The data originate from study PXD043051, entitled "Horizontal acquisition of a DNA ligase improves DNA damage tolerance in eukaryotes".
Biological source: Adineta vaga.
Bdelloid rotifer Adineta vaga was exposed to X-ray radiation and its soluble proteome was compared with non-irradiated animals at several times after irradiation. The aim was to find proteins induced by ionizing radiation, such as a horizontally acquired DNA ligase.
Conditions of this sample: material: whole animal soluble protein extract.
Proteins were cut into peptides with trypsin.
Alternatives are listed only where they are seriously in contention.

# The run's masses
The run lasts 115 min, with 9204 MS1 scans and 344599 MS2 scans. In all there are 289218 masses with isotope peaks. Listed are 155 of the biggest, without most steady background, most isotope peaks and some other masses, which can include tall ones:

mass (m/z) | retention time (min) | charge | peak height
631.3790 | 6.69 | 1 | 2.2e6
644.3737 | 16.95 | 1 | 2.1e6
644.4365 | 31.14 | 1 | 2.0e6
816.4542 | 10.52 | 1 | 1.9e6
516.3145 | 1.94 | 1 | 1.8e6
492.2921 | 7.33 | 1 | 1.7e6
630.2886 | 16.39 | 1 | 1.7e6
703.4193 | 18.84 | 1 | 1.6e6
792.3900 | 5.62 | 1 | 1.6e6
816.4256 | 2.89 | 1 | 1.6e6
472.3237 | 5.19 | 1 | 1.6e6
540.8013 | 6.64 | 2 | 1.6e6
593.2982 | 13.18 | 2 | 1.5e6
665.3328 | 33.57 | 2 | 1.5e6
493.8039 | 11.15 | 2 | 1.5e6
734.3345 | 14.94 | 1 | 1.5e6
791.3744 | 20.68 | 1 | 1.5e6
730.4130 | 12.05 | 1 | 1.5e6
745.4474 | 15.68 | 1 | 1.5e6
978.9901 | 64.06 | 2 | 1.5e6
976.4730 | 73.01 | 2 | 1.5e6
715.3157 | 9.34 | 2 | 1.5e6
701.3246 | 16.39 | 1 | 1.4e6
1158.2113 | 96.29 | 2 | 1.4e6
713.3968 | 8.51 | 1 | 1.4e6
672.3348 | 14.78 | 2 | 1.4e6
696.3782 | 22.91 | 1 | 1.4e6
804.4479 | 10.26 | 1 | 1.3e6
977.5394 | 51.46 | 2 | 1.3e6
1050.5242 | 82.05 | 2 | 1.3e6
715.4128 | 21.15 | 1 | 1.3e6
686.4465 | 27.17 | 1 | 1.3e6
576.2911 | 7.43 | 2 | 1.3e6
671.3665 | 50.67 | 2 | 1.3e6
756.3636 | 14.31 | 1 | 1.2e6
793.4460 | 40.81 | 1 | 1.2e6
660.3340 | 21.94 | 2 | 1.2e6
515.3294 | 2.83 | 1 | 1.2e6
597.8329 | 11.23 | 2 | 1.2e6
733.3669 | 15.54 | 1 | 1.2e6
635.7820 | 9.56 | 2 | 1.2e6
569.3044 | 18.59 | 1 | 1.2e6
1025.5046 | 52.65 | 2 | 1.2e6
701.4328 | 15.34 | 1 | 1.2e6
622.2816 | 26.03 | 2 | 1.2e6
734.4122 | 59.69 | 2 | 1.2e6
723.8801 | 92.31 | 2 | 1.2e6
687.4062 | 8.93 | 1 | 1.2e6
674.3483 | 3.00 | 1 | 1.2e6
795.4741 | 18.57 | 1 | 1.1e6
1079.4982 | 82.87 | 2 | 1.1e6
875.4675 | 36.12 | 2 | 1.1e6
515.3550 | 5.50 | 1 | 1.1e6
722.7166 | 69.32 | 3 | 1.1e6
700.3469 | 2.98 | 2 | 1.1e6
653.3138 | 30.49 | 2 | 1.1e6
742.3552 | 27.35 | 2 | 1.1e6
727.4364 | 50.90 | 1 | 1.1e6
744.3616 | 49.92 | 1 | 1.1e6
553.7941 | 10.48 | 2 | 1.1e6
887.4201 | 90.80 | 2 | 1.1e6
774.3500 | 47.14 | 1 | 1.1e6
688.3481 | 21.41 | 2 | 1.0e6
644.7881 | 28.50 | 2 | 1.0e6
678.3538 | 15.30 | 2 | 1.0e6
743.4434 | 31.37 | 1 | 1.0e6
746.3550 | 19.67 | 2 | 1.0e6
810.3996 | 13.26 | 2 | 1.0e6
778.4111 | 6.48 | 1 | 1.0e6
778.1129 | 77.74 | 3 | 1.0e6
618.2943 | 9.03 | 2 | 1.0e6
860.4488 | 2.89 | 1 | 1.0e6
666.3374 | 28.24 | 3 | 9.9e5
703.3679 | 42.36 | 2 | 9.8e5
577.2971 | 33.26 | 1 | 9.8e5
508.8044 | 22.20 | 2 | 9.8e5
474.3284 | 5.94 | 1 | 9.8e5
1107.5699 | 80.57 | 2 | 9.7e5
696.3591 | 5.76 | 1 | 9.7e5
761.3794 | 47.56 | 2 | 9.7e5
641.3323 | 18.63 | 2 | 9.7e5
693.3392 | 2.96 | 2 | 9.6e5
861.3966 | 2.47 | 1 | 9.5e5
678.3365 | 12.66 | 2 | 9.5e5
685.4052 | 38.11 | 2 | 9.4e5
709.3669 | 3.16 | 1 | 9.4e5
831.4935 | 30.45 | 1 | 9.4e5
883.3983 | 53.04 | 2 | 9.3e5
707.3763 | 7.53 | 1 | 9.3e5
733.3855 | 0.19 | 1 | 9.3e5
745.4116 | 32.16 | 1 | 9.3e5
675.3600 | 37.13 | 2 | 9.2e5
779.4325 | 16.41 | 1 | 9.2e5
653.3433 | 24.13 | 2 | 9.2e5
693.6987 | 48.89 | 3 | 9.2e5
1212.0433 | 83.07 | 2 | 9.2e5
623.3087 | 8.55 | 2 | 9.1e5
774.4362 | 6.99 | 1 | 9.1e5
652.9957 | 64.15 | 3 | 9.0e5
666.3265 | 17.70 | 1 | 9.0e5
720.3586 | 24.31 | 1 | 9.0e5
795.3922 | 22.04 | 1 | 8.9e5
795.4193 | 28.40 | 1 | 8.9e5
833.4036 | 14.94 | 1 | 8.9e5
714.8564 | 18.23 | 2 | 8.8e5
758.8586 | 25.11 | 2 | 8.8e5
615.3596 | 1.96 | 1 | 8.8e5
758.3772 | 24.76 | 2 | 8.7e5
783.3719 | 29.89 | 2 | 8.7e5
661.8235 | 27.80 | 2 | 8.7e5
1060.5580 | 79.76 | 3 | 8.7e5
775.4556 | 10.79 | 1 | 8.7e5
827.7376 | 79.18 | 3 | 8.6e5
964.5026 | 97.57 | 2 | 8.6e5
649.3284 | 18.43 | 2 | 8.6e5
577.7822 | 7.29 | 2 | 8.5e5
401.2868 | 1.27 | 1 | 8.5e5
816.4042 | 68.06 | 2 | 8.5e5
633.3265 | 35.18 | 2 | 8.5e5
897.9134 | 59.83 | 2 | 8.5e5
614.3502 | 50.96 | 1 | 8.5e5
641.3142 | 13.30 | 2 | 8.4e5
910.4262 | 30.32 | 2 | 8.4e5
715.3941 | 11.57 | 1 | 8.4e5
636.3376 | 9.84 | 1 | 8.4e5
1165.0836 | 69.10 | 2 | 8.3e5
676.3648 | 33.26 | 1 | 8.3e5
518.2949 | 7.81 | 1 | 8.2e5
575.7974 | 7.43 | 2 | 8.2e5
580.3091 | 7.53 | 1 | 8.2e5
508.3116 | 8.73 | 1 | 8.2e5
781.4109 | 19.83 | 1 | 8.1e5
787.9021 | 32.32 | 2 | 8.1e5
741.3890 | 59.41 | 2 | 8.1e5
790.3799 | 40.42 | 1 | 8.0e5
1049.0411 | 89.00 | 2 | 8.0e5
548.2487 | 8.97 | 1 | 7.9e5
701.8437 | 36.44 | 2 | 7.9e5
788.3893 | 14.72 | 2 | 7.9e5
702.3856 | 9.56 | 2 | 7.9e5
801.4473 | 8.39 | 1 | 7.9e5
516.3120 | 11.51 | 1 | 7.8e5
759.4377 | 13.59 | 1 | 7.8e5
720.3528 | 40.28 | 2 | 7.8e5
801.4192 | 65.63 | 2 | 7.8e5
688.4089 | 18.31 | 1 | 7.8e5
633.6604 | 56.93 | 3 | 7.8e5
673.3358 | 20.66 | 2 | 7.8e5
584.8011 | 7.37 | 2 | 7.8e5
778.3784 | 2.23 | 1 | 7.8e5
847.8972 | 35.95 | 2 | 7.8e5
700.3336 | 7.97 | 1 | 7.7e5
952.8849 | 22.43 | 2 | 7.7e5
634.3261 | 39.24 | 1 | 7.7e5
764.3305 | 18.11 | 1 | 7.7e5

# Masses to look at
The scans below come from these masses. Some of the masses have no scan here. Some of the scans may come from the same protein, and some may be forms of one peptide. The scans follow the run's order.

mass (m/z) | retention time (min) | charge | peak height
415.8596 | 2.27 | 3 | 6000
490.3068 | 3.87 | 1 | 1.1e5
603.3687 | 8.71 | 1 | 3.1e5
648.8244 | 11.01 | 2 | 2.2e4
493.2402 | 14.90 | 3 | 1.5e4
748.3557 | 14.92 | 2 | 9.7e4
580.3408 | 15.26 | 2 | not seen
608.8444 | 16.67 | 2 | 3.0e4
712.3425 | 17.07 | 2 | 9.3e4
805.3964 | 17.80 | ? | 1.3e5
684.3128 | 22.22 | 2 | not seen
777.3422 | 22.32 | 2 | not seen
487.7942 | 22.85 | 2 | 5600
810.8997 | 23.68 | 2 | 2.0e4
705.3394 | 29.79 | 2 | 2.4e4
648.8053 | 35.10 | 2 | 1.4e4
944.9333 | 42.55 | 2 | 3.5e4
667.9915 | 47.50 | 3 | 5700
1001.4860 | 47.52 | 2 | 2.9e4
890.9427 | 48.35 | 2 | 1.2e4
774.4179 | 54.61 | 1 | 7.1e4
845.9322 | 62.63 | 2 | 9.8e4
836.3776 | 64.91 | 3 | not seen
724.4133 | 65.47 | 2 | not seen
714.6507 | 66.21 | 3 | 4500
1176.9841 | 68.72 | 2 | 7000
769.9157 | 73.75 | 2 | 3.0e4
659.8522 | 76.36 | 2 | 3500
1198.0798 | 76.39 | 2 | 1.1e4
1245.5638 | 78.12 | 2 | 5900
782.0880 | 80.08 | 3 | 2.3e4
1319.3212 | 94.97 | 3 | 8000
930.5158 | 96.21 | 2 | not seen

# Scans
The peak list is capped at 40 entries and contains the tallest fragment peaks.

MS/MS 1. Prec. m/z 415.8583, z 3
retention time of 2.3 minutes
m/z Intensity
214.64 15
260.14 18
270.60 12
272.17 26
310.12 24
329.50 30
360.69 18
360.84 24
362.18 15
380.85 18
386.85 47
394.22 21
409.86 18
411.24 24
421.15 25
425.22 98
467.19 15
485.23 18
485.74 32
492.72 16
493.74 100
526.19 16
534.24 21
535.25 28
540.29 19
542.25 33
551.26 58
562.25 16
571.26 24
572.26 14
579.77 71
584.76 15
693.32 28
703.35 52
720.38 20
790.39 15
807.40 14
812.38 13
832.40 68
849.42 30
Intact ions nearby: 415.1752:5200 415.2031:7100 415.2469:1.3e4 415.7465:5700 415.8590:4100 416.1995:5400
Peak identities:
* 272.17 = y2 +PR
* 214.64 = y3++ +R
* 720.38 = y5 +YE
* 360.69 = y5++
* 849.42 = y6 +E
* 425.22 = y6++
* 493.74 = y7++ +H
* 329.50 = y7+++
* 551.26 = y8++ +D
* 579.77 = y9++ +G
* 386.85 = y9+++
* 526.19 = b5
* 411.24 = y3-NH3
* 540.29 = y4-NH3
* 703.35 = y5-NH3
* 832.40 = y6-NH3
* 485.23 = y7-NH3++
* 542.25 = y8-H2O++
* 571.26 = y9-NH3++
* 409.86 = p-H2O+++
* 310.12 = int(GDH)
Top hit: SGDHEYERPR (confidence 99%)
From: Arf-GAP domain-containing protein (EDS130_LOCUS1995, A0A813NY77, Adineta ricciae)

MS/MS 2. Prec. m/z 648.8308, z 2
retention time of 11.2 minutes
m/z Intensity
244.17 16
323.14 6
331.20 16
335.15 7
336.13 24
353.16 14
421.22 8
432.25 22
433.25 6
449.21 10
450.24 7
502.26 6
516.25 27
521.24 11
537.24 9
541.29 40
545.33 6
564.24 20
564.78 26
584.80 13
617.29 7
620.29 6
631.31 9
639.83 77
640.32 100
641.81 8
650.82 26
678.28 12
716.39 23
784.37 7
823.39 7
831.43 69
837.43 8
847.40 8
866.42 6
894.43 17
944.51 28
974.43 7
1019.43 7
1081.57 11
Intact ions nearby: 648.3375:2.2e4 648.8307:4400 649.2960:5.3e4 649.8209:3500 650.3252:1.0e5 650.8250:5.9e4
Peak identities:
* 244.17 = y2 +PK
* 331.20 = y3 +S
* 432.25 = y4 +T
* 545.33 = y5 +L
* 847.40 = b7-H2O
* 639.83 = p-H2O++
* 640.32 = p-NH3++
Top hit: TLMNEYLTSPK (confidence 90%)
From: Uncharacterized protein (JYZ213_LOCUS31392, A0A815CS10, Adineta steineri)

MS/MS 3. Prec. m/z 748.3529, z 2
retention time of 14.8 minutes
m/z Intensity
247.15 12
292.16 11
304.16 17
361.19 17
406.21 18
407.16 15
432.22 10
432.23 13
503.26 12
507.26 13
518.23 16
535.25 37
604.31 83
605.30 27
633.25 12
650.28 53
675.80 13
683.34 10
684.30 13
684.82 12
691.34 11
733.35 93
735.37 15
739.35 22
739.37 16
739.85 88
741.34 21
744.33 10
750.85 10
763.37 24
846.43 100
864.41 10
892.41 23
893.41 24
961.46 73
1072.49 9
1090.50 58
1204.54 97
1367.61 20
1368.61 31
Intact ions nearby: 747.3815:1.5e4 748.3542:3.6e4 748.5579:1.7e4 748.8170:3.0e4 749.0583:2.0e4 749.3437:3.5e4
Peak identities:
* 304.16 = y2 +ER
* 432.22 = y3 +Q
* 503.26 = y4 +A
* 604.31 = y5 +T
* 733.35 = y6 +E
* 846.43 = y7 +L
* 961.46 = y8 +D
* 1090.50 = y9 +E
* 1204.54 = y10 +N
* 1367.61 = y11 +Y
* 684.30 = y11++
* 292.16 = b2 +KY
* 406.21 = b3 +N
* 535.25 = b4 +E
* 650.28 = b5 +D
* 763.37 = b6 +L
* 892.41 = b7 +E
* 1072.49 = y9-H2O
* 675.80 = y11-NH3++
* 518.23 = b4-NH3
* 633.25 = b5-NH3
* 507.26 = a4
* 735.37 = a6
* 864.41 = a7
* 739.35 = p-H2O++
* 739.85 = p-NH3++
* 407.16 = int(YNE)
* 893.41 = b7 iso1
* 1368.61 = y11 iso1
Top hit: KYNEDLETAQER (confidence 99%)
From: 26S proteasome regulatory subunit RPN3 (BJG266_LOCUS10824, A0A814W6T4, Adineta steineri)

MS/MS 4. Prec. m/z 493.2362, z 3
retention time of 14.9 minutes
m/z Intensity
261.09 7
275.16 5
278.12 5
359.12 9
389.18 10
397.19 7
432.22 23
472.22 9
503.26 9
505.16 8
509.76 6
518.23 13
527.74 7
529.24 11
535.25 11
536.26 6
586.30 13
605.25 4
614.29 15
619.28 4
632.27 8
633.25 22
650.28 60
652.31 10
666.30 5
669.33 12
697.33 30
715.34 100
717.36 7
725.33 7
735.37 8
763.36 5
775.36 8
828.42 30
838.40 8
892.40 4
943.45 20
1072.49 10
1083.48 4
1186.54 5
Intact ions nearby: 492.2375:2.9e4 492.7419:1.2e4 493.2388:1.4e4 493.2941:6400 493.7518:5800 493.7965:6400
Compared with scan 3, the neutral mass is about 18.00 Da lighter. Shared peaks include that scan's b4, b5, b6, b7, y3 and y4. Shifted by that mass: that scan's y5 to 586.30, y6 to 715.34, y7 to 828.42, y8 to 943.45, y9 to 1072.49.
Peak identities:
* 432.22 = y3 +QER
* 503.26 = y4 +A
* 586.30 = y5 +T(-h2o)
* 715.34 = y6 +E
* 828.42 = y7 +L
* 943.45 = y8 +D
* 1072.49 = y9 +E
* 1186.54 = y10 +N
* 535.25 = b4
* 650.28 = b5 +D
* 763.36 = b6 +L
* 892.40 = b7 +E
* 697.33 = y6-H2O
* 527.74 = y9-H2O++
* 666.30 = y11-H2O++
* 389.18 = b3-NH3
* 518.23 = b4-NH3
* 632.27 = b5-H2O
* 633.25 = b5-NH3
* 735.37 = a6
* 278.12 = int(YN)
* 359.12 = int(NED)
Top hit: KYNEDLET(-h2o)AQER (confidence 90%)
From: 26S proteasome regulatory subunit RPN3 (BJG266_LOCUS10824, A0A814W6T4, Adineta steineri)

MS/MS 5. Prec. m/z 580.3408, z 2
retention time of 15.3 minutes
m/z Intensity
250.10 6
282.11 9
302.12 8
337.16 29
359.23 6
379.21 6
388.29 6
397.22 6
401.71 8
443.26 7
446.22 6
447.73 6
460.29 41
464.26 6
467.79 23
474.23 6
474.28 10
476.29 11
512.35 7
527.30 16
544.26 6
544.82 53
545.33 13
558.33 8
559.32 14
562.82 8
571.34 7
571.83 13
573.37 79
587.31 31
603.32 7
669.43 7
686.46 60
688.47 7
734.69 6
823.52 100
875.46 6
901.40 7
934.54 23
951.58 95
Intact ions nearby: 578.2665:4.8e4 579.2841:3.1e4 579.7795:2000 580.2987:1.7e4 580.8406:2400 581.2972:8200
Peak identities:
* 460.29 = y4
* 573.37 = y5 +L
* 686.46 = y6 +L
* 823.52 = y7 +H
* 951.58 = y8 +Q
* 476.29 = y8++
* 544.82 = y9++ +H
* 337.16 = b3 +AHQ
* 587.31 = b5 +HL
* 443.26 = y4-NH3
* 669.43 = y6-NH3
* 934.54 = y8-NH3
* 571.34 = p-H2O++
* 571.83 = p-NH3++
* 379.21 = int(QHL)
Top hit: AHQHLLTAIR (confidence 99%)
From: 26S proteasome regulatory subunit RPN3 (BJG266_LOCUS10824, A0A814W6T4, Adineta steineri)

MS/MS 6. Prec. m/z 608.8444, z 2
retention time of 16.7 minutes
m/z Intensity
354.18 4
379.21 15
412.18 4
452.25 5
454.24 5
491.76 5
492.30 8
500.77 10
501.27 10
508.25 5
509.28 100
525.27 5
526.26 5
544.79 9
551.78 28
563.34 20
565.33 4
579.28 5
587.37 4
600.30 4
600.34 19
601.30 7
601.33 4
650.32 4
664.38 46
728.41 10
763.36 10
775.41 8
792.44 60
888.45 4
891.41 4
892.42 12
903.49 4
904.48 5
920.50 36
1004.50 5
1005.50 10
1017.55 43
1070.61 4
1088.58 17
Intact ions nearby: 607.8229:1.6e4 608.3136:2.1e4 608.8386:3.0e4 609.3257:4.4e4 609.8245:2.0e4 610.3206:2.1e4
Peak identities:
* 379.21 = y3 +GFR
* 492.30 = y4 +I
* 563.34 = y5 +A
* 664.38 = y6 +T
* 792.44 = y7 +Q
* 920.50 = y8 +Q
* 1017.55 = y9 +P
* 509.28 = y9++
* 1088.58 = y10 +A
* 544.79 = y10++
* 775.41 = y7-NH3
* 903.49 = y8-NH3
* 500.77 = y9-NH3++
* 600.34 = p-NH3++
* 354.18 = int(PQQ)
* 526.26 = int(PQQTA)
* 501.27 = y9-NH3++ iso1
Top hit: KAPQQTAIGFR (confidence 99%)
From: 26S proteasome regulatory subunit RPN3 (BJG266_LOCUS10824, A0A814W6T4, Adineta steineri)

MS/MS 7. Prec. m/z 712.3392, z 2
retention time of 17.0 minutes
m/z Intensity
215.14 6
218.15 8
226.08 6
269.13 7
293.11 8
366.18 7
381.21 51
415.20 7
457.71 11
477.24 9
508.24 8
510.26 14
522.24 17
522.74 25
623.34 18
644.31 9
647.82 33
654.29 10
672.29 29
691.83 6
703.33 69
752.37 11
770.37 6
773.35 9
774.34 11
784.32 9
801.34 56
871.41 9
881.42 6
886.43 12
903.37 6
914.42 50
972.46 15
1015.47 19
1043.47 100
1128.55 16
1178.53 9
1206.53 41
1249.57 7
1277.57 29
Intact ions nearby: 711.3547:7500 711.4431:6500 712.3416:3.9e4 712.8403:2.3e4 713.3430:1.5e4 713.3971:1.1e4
Peak identities:
* 218.15 = y2 +AK
* 381.21 = y3 +Y
* 510.26 = y4 +E
* 623.34 = y5 +L
* 752.37 = y6 +E
* 881.42 = y7 +E
* 647.82 = y10++ +REQ
* 415.20 = b3 +ERE
* 672.29 = b5 +QE
* 801.34 = b6 +E
* 914.42 = b7 +L
* 457.71 = b7++
* 1043.47 = b8 +E
* 522.24 = b8++
* 1206.53 = b9 +Y
* 1277.57 = b10 +A
* 269.13 = b2-NH3
* 654.29 = b5-H2O
* 784.32 = b6-NH3
* 886.43 = a7
* 1015.47 = a8
* 1178.53 = a9
* 1249.57 = a10
* 703.33 = p-H2O++
* 293.11 = int(EY)
* 477.24 = int(LEYA)
Top hit: EREQEELEYAK (confidence 99%)
From: 26S proteasome regulatory subunit RPN3 (BJG266_LOCUS10824, A0A814W6T4, Adineta steineri)

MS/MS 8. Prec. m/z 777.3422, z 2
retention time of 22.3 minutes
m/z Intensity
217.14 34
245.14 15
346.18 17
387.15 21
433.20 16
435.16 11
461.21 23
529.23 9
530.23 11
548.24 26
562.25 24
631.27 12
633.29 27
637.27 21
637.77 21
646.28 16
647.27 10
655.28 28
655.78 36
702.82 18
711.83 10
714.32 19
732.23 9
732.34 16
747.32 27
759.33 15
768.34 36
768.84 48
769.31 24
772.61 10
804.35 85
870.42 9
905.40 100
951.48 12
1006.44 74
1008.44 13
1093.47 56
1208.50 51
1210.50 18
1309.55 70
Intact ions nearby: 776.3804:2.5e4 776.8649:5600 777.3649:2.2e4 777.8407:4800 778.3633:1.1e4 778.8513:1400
Peak identities:
* 433.20 = y3 +EER
* 562.25 = y4 +E
* 633.29 = y5 +A
* 747.32 = y6 +N
* 804.35 = y7 +G
* 905.40 = y8 +T
* 1006.44 = y9 +T
* 1093.47 = y10 +S
* 1208.50 = y11 +D
* 1309.55 = y12 +T
* 655.28 = y12++
* 711.83 = y13++ +I
* 245.14 = b2 +MI
* 346.18 = b3 +T
* 461.21 = b4 +D
* 548.24 = b5 +S
* 646.28 = y12-H2O++
* 702.82 = y13-H2O++
* 530.23 = b5-H2O
* 631.27 = b6-H2O
* 217.14 = a2
* 768.34 = p-H2O++
* 768.84 = p-NH3++
* 655.78 = y12++ iso1
Top hit: MITDSTTGNAEEER (confidence 99%)
From: a variant or close relative of DM2 domain-containing protein (EDS130_LOCUS8342, A0A813XKV9, Adineta ricciae)

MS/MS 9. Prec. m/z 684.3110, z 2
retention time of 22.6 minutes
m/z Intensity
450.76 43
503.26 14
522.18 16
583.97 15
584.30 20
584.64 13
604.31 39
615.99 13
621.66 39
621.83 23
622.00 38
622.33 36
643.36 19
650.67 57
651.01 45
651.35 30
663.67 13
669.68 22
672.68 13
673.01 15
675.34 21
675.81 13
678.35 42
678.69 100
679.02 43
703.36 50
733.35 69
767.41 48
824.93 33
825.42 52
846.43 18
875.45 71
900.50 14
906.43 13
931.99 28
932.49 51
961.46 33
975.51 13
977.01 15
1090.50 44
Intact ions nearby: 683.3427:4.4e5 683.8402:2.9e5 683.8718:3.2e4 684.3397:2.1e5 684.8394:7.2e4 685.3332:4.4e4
Relative to scan 3, the neutral mass is about 128.08 Da lighter. The peaks in common include that scan's y4, y5, y6, y7, y8 and y9. Moved by the same mass: that scan's b5 to 522.18 (b4 here).
Peak identities:
* 503.26 = y4
* 604.31 = y5 +T
* 733.35 = y6 +E
* 846.43 = y7 +L
* 961.46 = y8 +D
* 1090.50 = y9 +E
* 522.18 = b4
Top hit: YNEDLETAQER (confidence 99%)
From: 26S proteasome regulatory subunit RPN3 (BJG266_LOCUS10824, A0A814W6T4, Adineta steineri)

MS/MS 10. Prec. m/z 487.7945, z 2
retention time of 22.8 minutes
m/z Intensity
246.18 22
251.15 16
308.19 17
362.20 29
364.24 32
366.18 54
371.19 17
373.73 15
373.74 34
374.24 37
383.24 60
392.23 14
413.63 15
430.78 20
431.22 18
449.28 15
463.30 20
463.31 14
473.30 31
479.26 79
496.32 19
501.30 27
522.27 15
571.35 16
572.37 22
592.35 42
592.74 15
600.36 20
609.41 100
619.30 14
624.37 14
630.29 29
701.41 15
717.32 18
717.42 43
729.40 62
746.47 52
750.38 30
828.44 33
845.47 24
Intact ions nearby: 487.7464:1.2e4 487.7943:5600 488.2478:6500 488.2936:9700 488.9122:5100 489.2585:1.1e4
Peak identities:
* 246.18 = y2 +VK
* 383.24 = y3 +H
* 496.32 = y4 +I
* 609.41 = y5 +I
* 746.47 = y6 +H
* 373.74 = y6++
* 366.18 = b3 +DLH
* 479.26 = b4 +I
* 592.35 = b5 +I
* 729.40 = b6 +H
* 701.41 = a6
* 251.15 = int(LH)
* 364.24 = int(LHI)
* 501.30 = int(HIIH)
Top hit: DLHIIHVK (confidence 99%)
From: NAD(P)(+)--arginine ADP-ribosyltransferase (EDS130_LOCUS41654, A0A815S4E2, Adineta ricciae)

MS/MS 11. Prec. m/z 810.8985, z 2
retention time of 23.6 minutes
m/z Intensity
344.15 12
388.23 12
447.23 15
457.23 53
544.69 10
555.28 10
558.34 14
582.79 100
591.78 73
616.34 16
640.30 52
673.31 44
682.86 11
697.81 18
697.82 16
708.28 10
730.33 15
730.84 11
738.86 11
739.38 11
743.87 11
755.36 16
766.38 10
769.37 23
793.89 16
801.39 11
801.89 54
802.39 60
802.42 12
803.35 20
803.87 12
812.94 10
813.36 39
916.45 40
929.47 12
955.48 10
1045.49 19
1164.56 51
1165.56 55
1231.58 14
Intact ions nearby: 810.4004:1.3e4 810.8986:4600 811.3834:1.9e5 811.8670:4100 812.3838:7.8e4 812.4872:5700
Peak identities:
* 447.23 = y4
* 1164.56 = y10
* 582.79 = y10++
* 640.30 = y11++ +D
* 697.81 = y12++ +D
* 457.23 = b4
* 769.37 = b7 +PNT
* 801.89 = p-H2O++
* 802.39 = p-NH3++
* 1165.56 = y10 iso1
Top hit: LLDDPNTNKYDQGK (confidence 90%)
From: DM2 domain-containing protein (EDS130_LOCUS8342, A0A813XKV9, Adineta ricciae)
Probably mixed in: YNYHEDNEGLVNR (2+, m/z 811.86): y3 388.23, y5 558.34, y8 916.45, y9 1045.49

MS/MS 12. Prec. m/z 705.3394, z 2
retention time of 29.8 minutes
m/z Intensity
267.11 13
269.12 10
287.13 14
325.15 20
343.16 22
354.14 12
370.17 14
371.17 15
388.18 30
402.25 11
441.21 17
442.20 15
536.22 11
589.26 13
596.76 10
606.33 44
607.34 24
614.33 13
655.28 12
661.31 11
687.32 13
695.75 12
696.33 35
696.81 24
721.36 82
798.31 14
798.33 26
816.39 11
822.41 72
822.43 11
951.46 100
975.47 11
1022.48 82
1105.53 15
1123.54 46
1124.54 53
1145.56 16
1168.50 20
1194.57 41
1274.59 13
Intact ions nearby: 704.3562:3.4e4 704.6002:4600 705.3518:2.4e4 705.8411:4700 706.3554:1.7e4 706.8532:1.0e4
Peak identities:
* 402.25 = y3 +QVR
* 606.33 = y5 +GF
* 721.36 = y6 +D
* 822.41 = y7 +T
* 951.46 = y8 +E
* 1022.48 = y9 +A
* 1123.54 = y10 +T
* 1194.57 = y11 +A
* 287.13 = b3 +TNA
* 388.18 = b4 +T
* 1105.53 = y10-H2O
* 269.12 = b3-H2O
* 370.17 = b4-H2O
* 441.21 = b5-H2O
* 442.20 = b5-NH3
* 696.33 = p-H2O++
* 1124.54 = y10 iso1
Top hit: TNATAETDGFQVR (confidence 99%)
From: DM2 domain-containing protein (EDS130_LOCUS8342, A0A813XKV9, Adineta ricciae)

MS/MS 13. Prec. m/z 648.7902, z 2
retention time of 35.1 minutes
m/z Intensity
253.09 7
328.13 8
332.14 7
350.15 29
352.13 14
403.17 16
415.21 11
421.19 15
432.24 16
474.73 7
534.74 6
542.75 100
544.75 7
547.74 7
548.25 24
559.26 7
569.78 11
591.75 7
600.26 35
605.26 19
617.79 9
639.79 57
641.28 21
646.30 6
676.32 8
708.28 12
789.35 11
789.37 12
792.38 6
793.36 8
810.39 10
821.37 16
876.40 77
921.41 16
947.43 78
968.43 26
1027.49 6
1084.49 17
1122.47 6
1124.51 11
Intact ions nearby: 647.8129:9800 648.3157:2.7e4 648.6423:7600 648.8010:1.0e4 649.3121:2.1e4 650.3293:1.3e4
Peak identities:
* 432.24 = y3 +WAR
* 789.35 = y6 +NNE
* 876.40 = y7 +S
* 947.43 = y8 +A
* 1084.49 = y9 +H
* 542.75 = y9++
* 600.26 = y10++ +D
* 350.15 = b3 +PDH
* 421.19 = b4 +A
* 1122.47 = b10
* 415.21 = y3-NH3
* 591.75 = y10-NH3++
* 332.14 = b3-H2O
* 403.17 = b4-H2O
* 639.79 = p-H2O++
Top hit: PDHASNNEWAR (confidence 99%)
From: 26S proteasome regulatory subunit RPN3 (BJG266_LOCUS10824, A0A814W6T4, Adineta steineri)

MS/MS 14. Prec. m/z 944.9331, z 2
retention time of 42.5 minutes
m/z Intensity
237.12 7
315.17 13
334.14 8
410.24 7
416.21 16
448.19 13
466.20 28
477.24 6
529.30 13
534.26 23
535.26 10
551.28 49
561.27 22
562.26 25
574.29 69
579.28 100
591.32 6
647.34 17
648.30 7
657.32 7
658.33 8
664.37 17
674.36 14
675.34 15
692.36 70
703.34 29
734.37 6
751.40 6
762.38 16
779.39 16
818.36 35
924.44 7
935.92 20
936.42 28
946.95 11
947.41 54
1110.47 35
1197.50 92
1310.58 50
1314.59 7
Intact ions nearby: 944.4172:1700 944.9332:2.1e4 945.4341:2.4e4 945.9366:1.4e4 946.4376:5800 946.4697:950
Peak identities: no assignments
Top hit: no confident match

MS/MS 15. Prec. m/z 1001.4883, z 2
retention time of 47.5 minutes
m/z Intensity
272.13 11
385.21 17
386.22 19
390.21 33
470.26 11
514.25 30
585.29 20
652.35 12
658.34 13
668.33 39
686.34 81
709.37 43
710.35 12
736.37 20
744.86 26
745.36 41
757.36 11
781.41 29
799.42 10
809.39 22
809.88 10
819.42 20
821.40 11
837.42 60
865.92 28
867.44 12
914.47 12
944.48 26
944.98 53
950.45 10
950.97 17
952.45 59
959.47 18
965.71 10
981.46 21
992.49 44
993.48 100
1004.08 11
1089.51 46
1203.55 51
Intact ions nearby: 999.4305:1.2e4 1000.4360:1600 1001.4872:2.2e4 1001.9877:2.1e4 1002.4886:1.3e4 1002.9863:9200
Peak identities:
* 390.21 = y3 +QSR
* 652.35 = y5 +YV
* 709.37 = y6 +G
* 837.42 = y7 +Q
* 744.86 = y13++
* 809.39 = y14++ +E
* 865.92 = y15++ +I
* 272.13 = b3 +DGV
* 385.21 = b4 +I
* 514.25 = b5 +E
* 585.29 = b6 +A
* 757.36 = b14++
* 819.42 = y7-H2O
* 736.37 = y13-NH3++
* 992.49 = p-H2O++
Top hit: DGVIEASINHEQGYVQSR (confidence 99%)
From: 26S proteasome regulatory subunit RPN3 (BJG266_LOCUS10824, A0A814W6T4, Adineta steineri)

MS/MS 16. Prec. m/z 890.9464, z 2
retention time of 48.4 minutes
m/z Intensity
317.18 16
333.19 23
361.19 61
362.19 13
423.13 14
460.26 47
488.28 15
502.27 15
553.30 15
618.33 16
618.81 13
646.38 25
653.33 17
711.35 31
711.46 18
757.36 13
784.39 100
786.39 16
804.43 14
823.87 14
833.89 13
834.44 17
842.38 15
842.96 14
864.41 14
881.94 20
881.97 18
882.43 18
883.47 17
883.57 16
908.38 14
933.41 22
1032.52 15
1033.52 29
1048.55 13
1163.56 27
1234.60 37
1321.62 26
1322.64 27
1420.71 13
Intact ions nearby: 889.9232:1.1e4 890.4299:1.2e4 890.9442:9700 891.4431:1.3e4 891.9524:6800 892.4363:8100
Peak identities:
* 646.38 = y5
* 1032.52 = y8 +EQE
* 1163.56 = y9 +M
* 1234.60 = y10 +A
* 1321.62 = y11 +S
* 1420.71 = y12 +V
* 784.39 = y13++ +F
* 361.19 = b3 +NVF
* 460.26 = b4 +V
* 618.33 = b6 +SA
* 333.19 = a3
* 881.94 = p-H2O++
* 882.43 = p-NH3++
Top hit: NVFVSAMEQEKEIEK (confidence 99%)
From: Transcriptional repressor p66 coiled-coil MBD2-interaction domain-containing protein (BJG266_LOCUS39714, A0A816CMZ7, Adineta steineri)

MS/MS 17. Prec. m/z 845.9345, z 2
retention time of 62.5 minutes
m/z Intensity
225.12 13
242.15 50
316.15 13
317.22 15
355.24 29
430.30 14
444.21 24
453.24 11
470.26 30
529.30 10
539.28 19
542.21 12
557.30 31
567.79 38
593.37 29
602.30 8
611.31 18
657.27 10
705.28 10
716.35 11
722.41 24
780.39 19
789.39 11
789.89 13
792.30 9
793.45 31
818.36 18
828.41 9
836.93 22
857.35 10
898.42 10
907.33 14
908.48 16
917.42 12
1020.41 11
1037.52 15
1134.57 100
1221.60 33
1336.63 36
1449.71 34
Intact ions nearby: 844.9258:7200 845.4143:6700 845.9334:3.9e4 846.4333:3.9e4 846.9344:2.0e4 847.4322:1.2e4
Peak identities:
* 317.22 = y3 +VAK
* 430.30 = y4 +I
* 593.37 = y5 +Y
* 722.41 = y6 +E
* 793.45 = y7 +A
* 908.48 = y8 +D
* 1037.52 = y9 +E
* 1134.57 = y10 +P
* 567.79 = y10++
* 1221.60 = y11 +S
* 611.31 = y11++
* 1336.63 = y12 +D
* 1449.71 = y13 +L
* 789.39 = y14++ +Q
* 242.15 = b2 +LQ
* 355.24 = b3 +L
* 470.26 = b4 +D
* 557.30 = b5 +S
* 898.42 = b8 +PED
* 602.30 = y11-H2O++
* 716.35 = y13-H2O++
* 780.39 = y14-H2O++
* 225.12 = b2-NH3
* 453.24 = b4-NH3
* 539.28 = b5-H2O
* 529.30 = a5
* 836.93 = p-H2O++
* 316.15 = int(LDS)
* 444.21 = int(QLDS)
* 542.21 = int(PEDAE)
* 705.28 = int(PEDAEY)
* 789.89 = y14++ iso1
Top hit: LQLDSPEDAEYIVAK (confidence 99%)
From: 26S proteasome regulatory subunit RPN3 (BJG266_LOCUS10824, A0A814W6T4, Adineta steineri)

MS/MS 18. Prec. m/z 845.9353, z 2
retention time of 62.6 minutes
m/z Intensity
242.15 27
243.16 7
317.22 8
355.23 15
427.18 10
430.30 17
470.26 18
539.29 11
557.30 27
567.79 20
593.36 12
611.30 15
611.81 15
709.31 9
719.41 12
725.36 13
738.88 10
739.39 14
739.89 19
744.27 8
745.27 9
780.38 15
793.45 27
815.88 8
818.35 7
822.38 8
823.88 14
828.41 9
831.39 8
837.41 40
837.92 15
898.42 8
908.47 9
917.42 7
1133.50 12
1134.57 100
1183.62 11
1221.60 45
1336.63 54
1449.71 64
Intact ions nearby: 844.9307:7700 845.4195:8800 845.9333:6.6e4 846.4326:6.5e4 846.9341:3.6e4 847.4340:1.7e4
Same precursor as scan 17 and at about the same time. Recurring here: scan 17's y7, y8, y10, y10++, y11, y11++, y12 and y13.
Peak identities:
* 317.22 = y3 +VAK
* 430.30 = y4 +I
* 593.36 = y5 +Y
* 793.45 = y7 +AE
* 908.47 = y8 +D
* 1134.57 = y10 +PE
* 567.79 = y10++
* 1221.60 = y11 +S
* 611.30 = y11++
* 1336.63 = y12 +D
* 1449.71 = y13 +L
* 725.36 = y13++
* 242.15 = b2 +LQ
* 355.23 = b3 +L
* 470.26 = b4 +D
* 557.30 = b5 +S
* 898.42 = b8 +PED
* 780.38 = y14-H2O++
* 539.29 = b5-H2O
* 837.41 = p-NH3++
* 611.81 = y11++ iso1
Top hit: LQLDSPEDAEYIVAK (confidence 99%)
From: 26S proteasome regulatory subunit RPN3 (BJG266_LOCUS10824, A0A814W6T4, Adineta steineri)

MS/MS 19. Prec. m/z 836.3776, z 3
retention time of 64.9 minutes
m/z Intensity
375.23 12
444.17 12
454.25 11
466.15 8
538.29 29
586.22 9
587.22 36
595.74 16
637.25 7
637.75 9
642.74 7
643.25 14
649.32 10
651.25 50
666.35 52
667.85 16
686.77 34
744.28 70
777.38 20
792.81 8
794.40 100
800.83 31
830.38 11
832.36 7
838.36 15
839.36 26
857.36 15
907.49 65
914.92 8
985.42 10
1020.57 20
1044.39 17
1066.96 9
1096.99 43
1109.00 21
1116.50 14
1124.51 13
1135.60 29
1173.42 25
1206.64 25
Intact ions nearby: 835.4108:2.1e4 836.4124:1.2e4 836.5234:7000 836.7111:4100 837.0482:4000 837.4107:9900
Peak identities:
* 375.23 = y3 +VEK
* 538.29 = y4 +Y
* 666.35 = y5 +Q
* 794.40 = y6 +Q
* 907.49 = y7 +I
* 454.25 = y7++
* 1020.57 = y8 +L
* 1135.60 = y9 +D
* 1206.64 = y10 +A
* 667.85 = y11++ +Q
* 1124.51 = y19++
* 466.15 = b8++
* 1044.39 = b9 +L
* 1173.42 = b10 +E
* 587.22 = b10++
* 651.25 = b11++ +Q
* 686.77 = b12++ +A
* 744.28 = b13++ +D
* 800.83 = b14++ +L
* 857.36 = b15++ +I
* 985.42 = b17++ +QQ
* 1066.96 = b18++ +Y
* 1116.50 = b19++ +V
* 649.32 = y5-NH3
* 777.38 = y6-NH3
* 642.74 = b11-NH3++
* 830.38 = p-H2O+++
* 444.17 = int(EQAD)
Top hit: C(cam)VDDGHC(cam)SLEQADLIQQYVEK (confidence 99%)
From: Uncharacterized protein (JYZ213_LOCUS31392, A0A815CS10, Adineta steineri)

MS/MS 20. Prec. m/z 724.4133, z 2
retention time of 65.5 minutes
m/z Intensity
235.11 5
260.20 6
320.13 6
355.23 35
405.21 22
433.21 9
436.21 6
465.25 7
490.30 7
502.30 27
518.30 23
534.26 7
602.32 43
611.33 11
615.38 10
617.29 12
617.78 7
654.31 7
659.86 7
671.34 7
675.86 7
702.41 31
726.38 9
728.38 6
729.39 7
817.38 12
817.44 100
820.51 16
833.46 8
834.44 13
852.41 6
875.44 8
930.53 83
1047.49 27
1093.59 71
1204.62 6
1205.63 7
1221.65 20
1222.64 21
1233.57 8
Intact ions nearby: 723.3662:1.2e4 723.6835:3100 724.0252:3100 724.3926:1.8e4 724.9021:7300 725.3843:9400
Peak identities:
* 260.20 = y2 +LK
* 502.30 = y4 +NQ
* 615.38 = y5 +I
* 702.41 = y6 +S
* 817.44 = y7 +D
* 930.53 = y8 +I
* 1093.59 = y9 +Y
* 1221.65 = y10 +Q
* 611.33 = y10++
* 355.23 = b3 +ILQ
* 518.30 = b4 +Y
* 1204.62 = y10-NH3
* 602.32 = y10-H2O++
* 490.30 = a4
* 405.21 = int(LQY)
* 1222.64 = y10 iso1
Top hit: ILQYIDSINQLK (confidence 99%)
From: DM2 domain-containing protein (EDS130_LOCUS8342, A0A813XKV9, Adineta ricciae)

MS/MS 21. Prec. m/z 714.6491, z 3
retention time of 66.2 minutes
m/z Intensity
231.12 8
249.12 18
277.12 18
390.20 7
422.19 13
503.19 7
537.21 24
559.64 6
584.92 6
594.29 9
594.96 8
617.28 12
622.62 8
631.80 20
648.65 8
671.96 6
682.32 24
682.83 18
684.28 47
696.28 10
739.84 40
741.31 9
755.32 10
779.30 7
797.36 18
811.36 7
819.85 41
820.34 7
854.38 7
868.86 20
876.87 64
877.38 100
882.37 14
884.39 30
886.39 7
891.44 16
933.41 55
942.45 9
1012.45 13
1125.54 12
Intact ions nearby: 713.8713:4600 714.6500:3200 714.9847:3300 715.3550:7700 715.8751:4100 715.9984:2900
Peak identities:
* 422.19 = y3 +C(cam)SR
* 537.21 = y4 +D
* 684.28 = y5 +F
* 797.36 = y6 +I
* 884.39 = y7 +S
* 1012.45 = y8 +Q
* 1125.54 = y9 +L
* 631.80 = y10++ +H
* 682.32 = y11++ +T
* 739.84 = y12++ +D
* 819.85 = y13++ +C(cam)
* 876.87 = y14++ +N
* 584.92 = y14+++
* 933.41 = y15++ +I
* 277.12 = b2 +EF
* 390.20 = b3 +I
* 779.30 = b6 +NC(cam)D
* 249.12 = a2
* 503.19 = int(INC(cam)D)
* 877.38 = y14++ iso1
Top hit: EFINC(cam)DTHLQSIFDC(cam)SR (confidence 99%)
From: a variant or close relative of DM2 domain-containing protein (EDS130_LOCUS8342, A0A813XKV9, Adineta ricciae)

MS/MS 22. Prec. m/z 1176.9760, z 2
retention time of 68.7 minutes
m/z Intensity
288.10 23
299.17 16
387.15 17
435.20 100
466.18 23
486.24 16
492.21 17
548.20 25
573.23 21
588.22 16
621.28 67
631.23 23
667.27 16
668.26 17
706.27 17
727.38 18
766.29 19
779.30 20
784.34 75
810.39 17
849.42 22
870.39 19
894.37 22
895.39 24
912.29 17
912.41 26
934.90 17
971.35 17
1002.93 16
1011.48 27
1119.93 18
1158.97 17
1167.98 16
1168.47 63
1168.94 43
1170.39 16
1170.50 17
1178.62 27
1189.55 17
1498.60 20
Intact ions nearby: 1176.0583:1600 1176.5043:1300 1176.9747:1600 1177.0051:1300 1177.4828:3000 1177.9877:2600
Peak identities: no assignments
Top hit: unassigned

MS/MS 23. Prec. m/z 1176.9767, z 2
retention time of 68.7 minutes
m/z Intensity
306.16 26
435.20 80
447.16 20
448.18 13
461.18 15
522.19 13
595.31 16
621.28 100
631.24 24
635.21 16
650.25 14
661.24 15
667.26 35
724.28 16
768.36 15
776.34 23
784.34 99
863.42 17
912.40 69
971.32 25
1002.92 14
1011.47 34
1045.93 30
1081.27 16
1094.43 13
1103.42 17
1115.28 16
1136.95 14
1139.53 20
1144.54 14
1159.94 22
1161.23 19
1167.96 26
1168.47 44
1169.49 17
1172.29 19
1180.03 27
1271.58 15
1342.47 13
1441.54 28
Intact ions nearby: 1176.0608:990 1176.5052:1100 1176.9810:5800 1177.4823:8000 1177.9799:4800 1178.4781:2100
Peak identities: no assignments
Top hit: not identified

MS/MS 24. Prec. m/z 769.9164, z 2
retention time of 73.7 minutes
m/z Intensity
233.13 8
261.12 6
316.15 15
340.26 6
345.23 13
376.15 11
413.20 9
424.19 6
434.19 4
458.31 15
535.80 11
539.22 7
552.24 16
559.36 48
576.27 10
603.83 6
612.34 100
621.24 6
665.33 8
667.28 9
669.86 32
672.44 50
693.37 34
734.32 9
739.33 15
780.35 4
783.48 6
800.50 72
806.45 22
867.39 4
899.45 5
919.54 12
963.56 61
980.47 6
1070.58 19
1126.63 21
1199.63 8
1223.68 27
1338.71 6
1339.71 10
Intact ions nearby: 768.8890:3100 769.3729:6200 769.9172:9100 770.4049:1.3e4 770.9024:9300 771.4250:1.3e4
Peak identities:
* 345.23 = y3 +AVR
* 458.31 = y4 +L
* 559.36 = y5 +T
* 672.44 = y6 +L
* 800.50 = y7 +Q
* 963.56 = y8 +Y
* 1126.63 = y9 +Y
* 1223.68 = y10 +P
* 612.34 = y10++
* 1338.71 = y11 +D
* 669.86 = y11++
* 316.15 = b3 +SLD
* 413.20 = b4 +P
* 576.27 = b5 +Y
* 739.33 = b6 +Y
* 867.39 = b7 +Q
* 980.47 = b8 +L
* 783.48 = y7-NH3
* 603.83 = y10-NH3++
* 233.13 = int(PY-CO)
* 261.12 = int(PY)
* 376.15 = int(DPY)
* 424.19 = int(PYY)
* 539.22 = int(DPYY)
* 552.24 = int(PYYQ)
* 665.33 = int(PYYQL)
* 1339.71 = y11 iso1
Top hit: SLDPYYQLTLAVR (confidence 99%)
From: 26S proteasome regulatory subunit RPN3 (BJG266_LOCUS10824, A0A814W6T4, Adineta steineri)

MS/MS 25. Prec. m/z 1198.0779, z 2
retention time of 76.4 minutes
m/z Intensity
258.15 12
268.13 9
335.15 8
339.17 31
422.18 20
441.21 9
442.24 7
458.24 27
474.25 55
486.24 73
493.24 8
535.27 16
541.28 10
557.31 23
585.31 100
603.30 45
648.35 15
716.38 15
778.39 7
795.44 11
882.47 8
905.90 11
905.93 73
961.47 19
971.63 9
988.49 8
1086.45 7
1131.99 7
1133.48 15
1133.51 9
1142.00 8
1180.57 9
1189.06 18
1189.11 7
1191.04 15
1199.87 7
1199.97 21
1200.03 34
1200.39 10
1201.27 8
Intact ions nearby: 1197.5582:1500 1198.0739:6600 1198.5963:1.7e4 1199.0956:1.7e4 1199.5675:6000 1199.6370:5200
Peak identities: no assignments
Top hit: unidentified

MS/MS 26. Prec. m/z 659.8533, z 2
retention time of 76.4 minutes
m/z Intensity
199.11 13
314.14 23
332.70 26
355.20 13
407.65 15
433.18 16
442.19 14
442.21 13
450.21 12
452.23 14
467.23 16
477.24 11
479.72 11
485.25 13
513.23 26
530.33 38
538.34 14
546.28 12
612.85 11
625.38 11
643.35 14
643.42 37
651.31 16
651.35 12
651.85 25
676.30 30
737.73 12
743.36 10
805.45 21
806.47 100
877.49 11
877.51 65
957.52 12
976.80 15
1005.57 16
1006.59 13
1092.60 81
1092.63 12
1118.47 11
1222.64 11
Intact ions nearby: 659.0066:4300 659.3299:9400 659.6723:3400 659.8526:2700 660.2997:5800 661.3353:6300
Peak identities:
* 530.33 = y4
* 643.42 = y5 +I
* 806.47 = y6 +Y
* 877.51 = y7 +A
* 1005.57 = y8 +Q
* 1092.60 = y9 +S
* 314.14 = b3 +PES
* 442.19 = b4 +Q
* 513.23 = b5 +A
* 676.30 = b6 +Y
* 199.11 = a2
* 651.35 = p-NH3++
Top hit: PESQAYIELLR (confidence 99%)
From: DM2 domain-containing protein (EDS130_LOCUS8342, A0A813XKV9, Adineta ricciae)

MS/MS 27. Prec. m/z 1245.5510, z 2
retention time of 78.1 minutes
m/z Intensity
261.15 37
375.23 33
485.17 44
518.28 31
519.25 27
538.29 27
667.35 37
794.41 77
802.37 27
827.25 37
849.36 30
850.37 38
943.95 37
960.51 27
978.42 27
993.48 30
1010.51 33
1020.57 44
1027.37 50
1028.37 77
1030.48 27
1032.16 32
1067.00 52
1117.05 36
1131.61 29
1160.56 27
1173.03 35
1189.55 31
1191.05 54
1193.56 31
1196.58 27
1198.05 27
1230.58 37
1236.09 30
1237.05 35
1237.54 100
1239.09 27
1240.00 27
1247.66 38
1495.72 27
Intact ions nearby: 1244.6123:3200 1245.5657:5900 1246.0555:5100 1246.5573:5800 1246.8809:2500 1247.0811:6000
Peak identities:
* 375.23 = y3 +VEK
* 538.29 = y4 +Y
* 794.41 = y6 +QQ
* 1020.57 = y8 +LI
* 1067.00 = y18++
* 827.25 = b7
* 1027.37 = b9 +SL
* 1237.05 = p-NH3++
* 1237.54 = p-NH3++ iso1
Top hit: C(pyrocam)VDDGHC(cam)SLEQADLIQQYVEK (confidence 40%); else none of these (confidence 60%)
From: Uncharacterized protein (JYZ213_LOCUS31392, A0A815CS10, Adineta steineri), if the peptide is right

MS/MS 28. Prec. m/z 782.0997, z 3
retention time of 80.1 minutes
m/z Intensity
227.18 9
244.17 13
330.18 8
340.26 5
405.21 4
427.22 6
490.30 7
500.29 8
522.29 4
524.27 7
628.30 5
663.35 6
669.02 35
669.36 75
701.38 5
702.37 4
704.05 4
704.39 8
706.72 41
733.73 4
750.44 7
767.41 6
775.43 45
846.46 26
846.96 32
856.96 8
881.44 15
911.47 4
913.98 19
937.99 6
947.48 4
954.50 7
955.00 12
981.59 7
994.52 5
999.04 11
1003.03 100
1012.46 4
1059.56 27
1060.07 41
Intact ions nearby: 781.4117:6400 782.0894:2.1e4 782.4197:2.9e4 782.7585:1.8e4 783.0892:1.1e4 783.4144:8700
Peak identities:
* 244.17 = y2 +PK
* 628.30 = y11++
* 846.46 = y15++
* 954.50 = y17++ +SE
* 1003.03 = y18++ +P
* 669.02 = y18+++
* 1059.56 = y19++ +L
* 706.72 = y19+++
* 227.18 = b2 +LI
* 340.26 = b3 +L
* 750.44 = b7
* 994.52 = y18-NH3++
* 427.22 = int(LPSE)
* 524.27 = int(PSEPI)
* 669.36 = y18+++ iso1
* 846.96 = y15++ iso1
* 955.00 = y17++ iso1
* 1060.07 = y19++ iso1
Top hit: LILPSEPIIINHTLC(cam)LGTDPK (confidence 90%)
From: DM2 domain-containing protein (EDS130_LOCUS8342, A0A813XKV9, Adineta ricciae)

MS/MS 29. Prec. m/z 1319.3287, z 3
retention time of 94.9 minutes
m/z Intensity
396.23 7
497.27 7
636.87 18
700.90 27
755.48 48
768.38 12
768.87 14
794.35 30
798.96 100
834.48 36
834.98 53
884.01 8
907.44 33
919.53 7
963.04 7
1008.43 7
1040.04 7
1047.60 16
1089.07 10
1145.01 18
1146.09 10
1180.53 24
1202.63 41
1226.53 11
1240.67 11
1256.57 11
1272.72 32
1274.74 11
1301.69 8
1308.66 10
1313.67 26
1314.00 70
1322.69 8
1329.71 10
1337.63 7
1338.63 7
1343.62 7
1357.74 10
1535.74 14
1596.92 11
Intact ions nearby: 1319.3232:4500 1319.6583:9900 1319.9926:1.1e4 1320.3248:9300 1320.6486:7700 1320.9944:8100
Peak identities: no assignments
Top hit: unassigned

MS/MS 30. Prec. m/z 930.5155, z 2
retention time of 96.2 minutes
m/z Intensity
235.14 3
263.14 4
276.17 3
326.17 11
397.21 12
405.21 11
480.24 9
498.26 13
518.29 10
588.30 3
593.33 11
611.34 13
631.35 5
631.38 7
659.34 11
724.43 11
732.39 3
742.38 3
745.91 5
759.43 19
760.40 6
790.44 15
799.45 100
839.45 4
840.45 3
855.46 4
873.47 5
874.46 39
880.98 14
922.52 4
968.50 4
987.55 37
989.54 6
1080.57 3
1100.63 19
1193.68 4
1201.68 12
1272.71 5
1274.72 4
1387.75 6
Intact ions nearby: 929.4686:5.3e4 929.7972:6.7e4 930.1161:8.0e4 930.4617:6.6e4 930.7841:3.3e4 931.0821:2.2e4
Peak identities:
* 276.17 = y2 +TR
* 405.21 = y3 +E
* 518.29 = y4 +L
* 631.38 = y5 +L
* 759.43 = y6 +Q
* 874.46 = y7 +D
* 987.55 = y8 +I
* 1100.63 = y9 +L
* 1201.68 = y10 +T
* 1272.71 = y11 +A
* 1387.75 = y12 +D
* 799.45 = y14++ +PL
* 880.98 = y15++ +Y
* 263.14 = b2 +VY
* 588.30 = b5 +PLD
* 659.34 = b6 +A
* 760.40 = b7 +T
* 873.47 = b8 +L
* 790.44 = y14-H2O++
* 742.38 = b7-H2O
* 855.46 = b8-H2O
* 235.14 = a2
* 631.35 = a6
* 732.39 = a7
* 326.17 = int(PLD)
* 498.26 = int(PLDAT)
* 611.34 = int(PLDATL)
Top hit: VYPLDATLIDQLLETR (confidence 99%)
From: Uncharacterized protein (JYZ213_LOCUS31392, A0A815CS10, Adineta steineri)

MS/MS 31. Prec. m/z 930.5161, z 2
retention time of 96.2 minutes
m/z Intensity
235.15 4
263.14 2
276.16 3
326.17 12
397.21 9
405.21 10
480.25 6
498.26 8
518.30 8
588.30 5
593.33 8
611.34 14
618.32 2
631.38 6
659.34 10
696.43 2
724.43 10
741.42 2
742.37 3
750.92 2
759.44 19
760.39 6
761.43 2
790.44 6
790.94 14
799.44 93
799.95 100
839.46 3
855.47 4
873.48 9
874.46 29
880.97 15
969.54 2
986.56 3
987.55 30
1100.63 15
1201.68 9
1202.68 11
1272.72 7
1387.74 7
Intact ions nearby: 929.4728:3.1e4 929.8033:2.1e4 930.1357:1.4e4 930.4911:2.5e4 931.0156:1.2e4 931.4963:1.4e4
The same precursor as scan 30 and at about the same time. The peaks in common include that scan's y7, y8, y9, y10, y11, y12, y14++ and y15++.
Peak identities:
* 276.16 = y2 +TR
* 405.21 = y3 +E
* 518.30 = y4 +L
* 631.38 = y5 +L
* 759.44 = y6 +Q
* 874.46 = y7 +D
* 987.55 = y8 +I
* 1100.63 = y9 +L
* 1201.68 = y10 +T
* 1272.72 = y11 +A
* 1387.74 = y12 +D
* 750.92 = y13++ +L
* 799.44 = y14++ +P
* 880.97 = y15++ +Y
* 263.14 = b2 +VY
* 588.30 = b5 +PLD
* 659.34 = b6 +A
* 760.39 = b7 +T
* 873.48 = b8 +L
* 986.56 = b9 +I
* 741.42 = y6-H2O
* 969.54 = y8-H2O
* 790.44 = y14-H2O++
* 790.94 = y14-NH3++
* 742.37 = b7-H2O
* 855.47 = b8-H2O
* 235.15 = a2
* 326.17 = int(PLD)
* 397.21 = int(PLDA)
* 498.26 = int(PLDAT)
* 611.34 = int(PLDATL)
* 799.95 = y14++ iso1
* 1202.68 = y10 iso1
Top hit: VYPLDATLIDQLLETR (confidence 99%)
From: Uncharacterized protein (JYZ213_LOCUS31392, A0A815CS10, Adineta steineri)

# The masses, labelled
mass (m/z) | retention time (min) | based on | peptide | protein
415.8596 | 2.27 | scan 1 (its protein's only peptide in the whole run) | SGDHEYERPR | Arf-GAP domain-containing protein (A0A813NY77) (rests on one peptide)
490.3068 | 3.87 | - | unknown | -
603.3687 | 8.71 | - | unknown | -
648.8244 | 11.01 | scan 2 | TLMNEYLTSPK | Uncharacterized protein (A0A815CS10)
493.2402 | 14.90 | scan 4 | KYNEDLET(-h2o)AQER | 26S proteasome regulatory subunit RPN3 (A0A814W6T4)
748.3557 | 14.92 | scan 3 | KYNEDLETAQER | 26S proteasome regulatory subunit RPN3 (A0A814W6T4)
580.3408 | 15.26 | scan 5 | AHQHLLTAIR | 26S proteasome regulatory subunit RPN3 (A0A814W6T4)
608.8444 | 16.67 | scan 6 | KAPQQTAIGFR | 26S proteasome regulatory subunit RPN3 (A0A814W6T4)
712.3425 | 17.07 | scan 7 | EREQEELEYAK | 26S proteasome regulatory subunit RPN3 (A0A814W6T4)
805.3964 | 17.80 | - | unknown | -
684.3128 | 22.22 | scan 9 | YNEDLETAQER | 26S proteasome regulatory subunit RPN3 (A0A814W6T4)
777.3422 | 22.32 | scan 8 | MITDSTTGNAEEER | a variant or close relative of DM2 domain-containing protein (A0A813XKV9)
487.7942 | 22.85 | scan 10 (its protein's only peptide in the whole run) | DLHIIHVK | NAD(P)(+)--arginine ADP-ribosyltransferase (A0A815S4E2) (rests on one peptide)
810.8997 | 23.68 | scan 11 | LLDDPNTNKYDQGK | DM2 domain-containing protein (A0A813XKV9)
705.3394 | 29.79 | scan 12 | TNATAETDGFQVR | DM2 domain-containing protein (A0A813XKV9)
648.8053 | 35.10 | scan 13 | PDHASNNEWAR | 26S proteasome regulatory subunit RPN3 (A0A814W6T4)
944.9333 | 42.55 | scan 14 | unknown | -
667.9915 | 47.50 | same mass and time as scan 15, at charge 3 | DGVIEASINHEQGYVQSR | 26S proteasome regulatory subunit RPN3 (A0A814W6T4)
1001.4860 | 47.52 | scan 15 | DGVIEASINHEQGYVQSR | 26S proteasome regulatory subunit RPN3 (A0A814W6T4)
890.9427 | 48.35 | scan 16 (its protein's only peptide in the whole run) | NVFVSAMEQEKEIEK | Transcriptional repressor p66 coiled-coil MBD2-interaction domain-containing protein (A0A816CMZ7) (rests on one peptide)
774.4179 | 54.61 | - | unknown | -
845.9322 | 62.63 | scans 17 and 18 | LQLDSPEDAEYIVAK | 26S proteasome regulatory subunit RPN3 (A0A814W6T4)
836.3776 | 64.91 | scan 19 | C(cam)VDDGHC(cam)SLEQADLIQQYVEK | Uncharacterized protein (A0A815CS10)
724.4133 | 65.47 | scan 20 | ILQYIDSINQLK | DM2 domain-containing protein (A0A813XKV9)
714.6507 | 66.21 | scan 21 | EFINC(cam)DTHLQSIFDC(cam)SR | a variant or close relative of DM2 domain-containing protein (A0A813XKV9)
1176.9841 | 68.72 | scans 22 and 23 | unknown | -
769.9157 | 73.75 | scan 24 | SLDPYYQLTLAVR | 26S proteasome regulatory subunit RPN3 (A0A814W6T4)
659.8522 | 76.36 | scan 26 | PESQAYIELLR | DM2 domain-containing protein (A0A813XKV9)
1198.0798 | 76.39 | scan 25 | unknown | -
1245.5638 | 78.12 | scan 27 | C(pyrocam)VDDGHC(cam)SLEQADLIQQYVEK (only a guess) | Uncharacterized protein (A0A815CS10), if the peptide is right
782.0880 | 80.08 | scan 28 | LILPSEPIIINHTLC(cam)LGTDPK | DM2 domain-containing protein (A0A813XKV9)
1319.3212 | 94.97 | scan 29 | unknown | -
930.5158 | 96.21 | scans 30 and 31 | VYPLDATLIDQLLETR | Uncharacterized protein (A0A815CS10)

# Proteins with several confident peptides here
- Scans 2, 19, 30 and 31: 3 peptides of Uncharacterized protein (JYZ213_LOCUS31392, A0A815CS10, Adineta steineri). These scans cover residues 265-280, 341-351 and 428-448 of its 576 residues. Scan 27 may belong here too.
- Scans 3, 4, 5, 6, 7, 9, 13, 15, 17, 18 and 24: 9 peptides of 26S proteasome regulatory subunit RPN3 (BJG266_LOCUS10824, A0A814W6T4, Adineta steineri). These scans cover residues 260-270, 288-308, 339-351, 409-423, 427-444, 483-494 and 496-506 of its 515 residues.
- Scans 8, 11, 12, 20, 21, 26 and 28: 7 peptides of DM2 domain-containing protein (EDS130_LOCUS8342, A0A813XKV9, Adineta ricciae) or of its close relatives.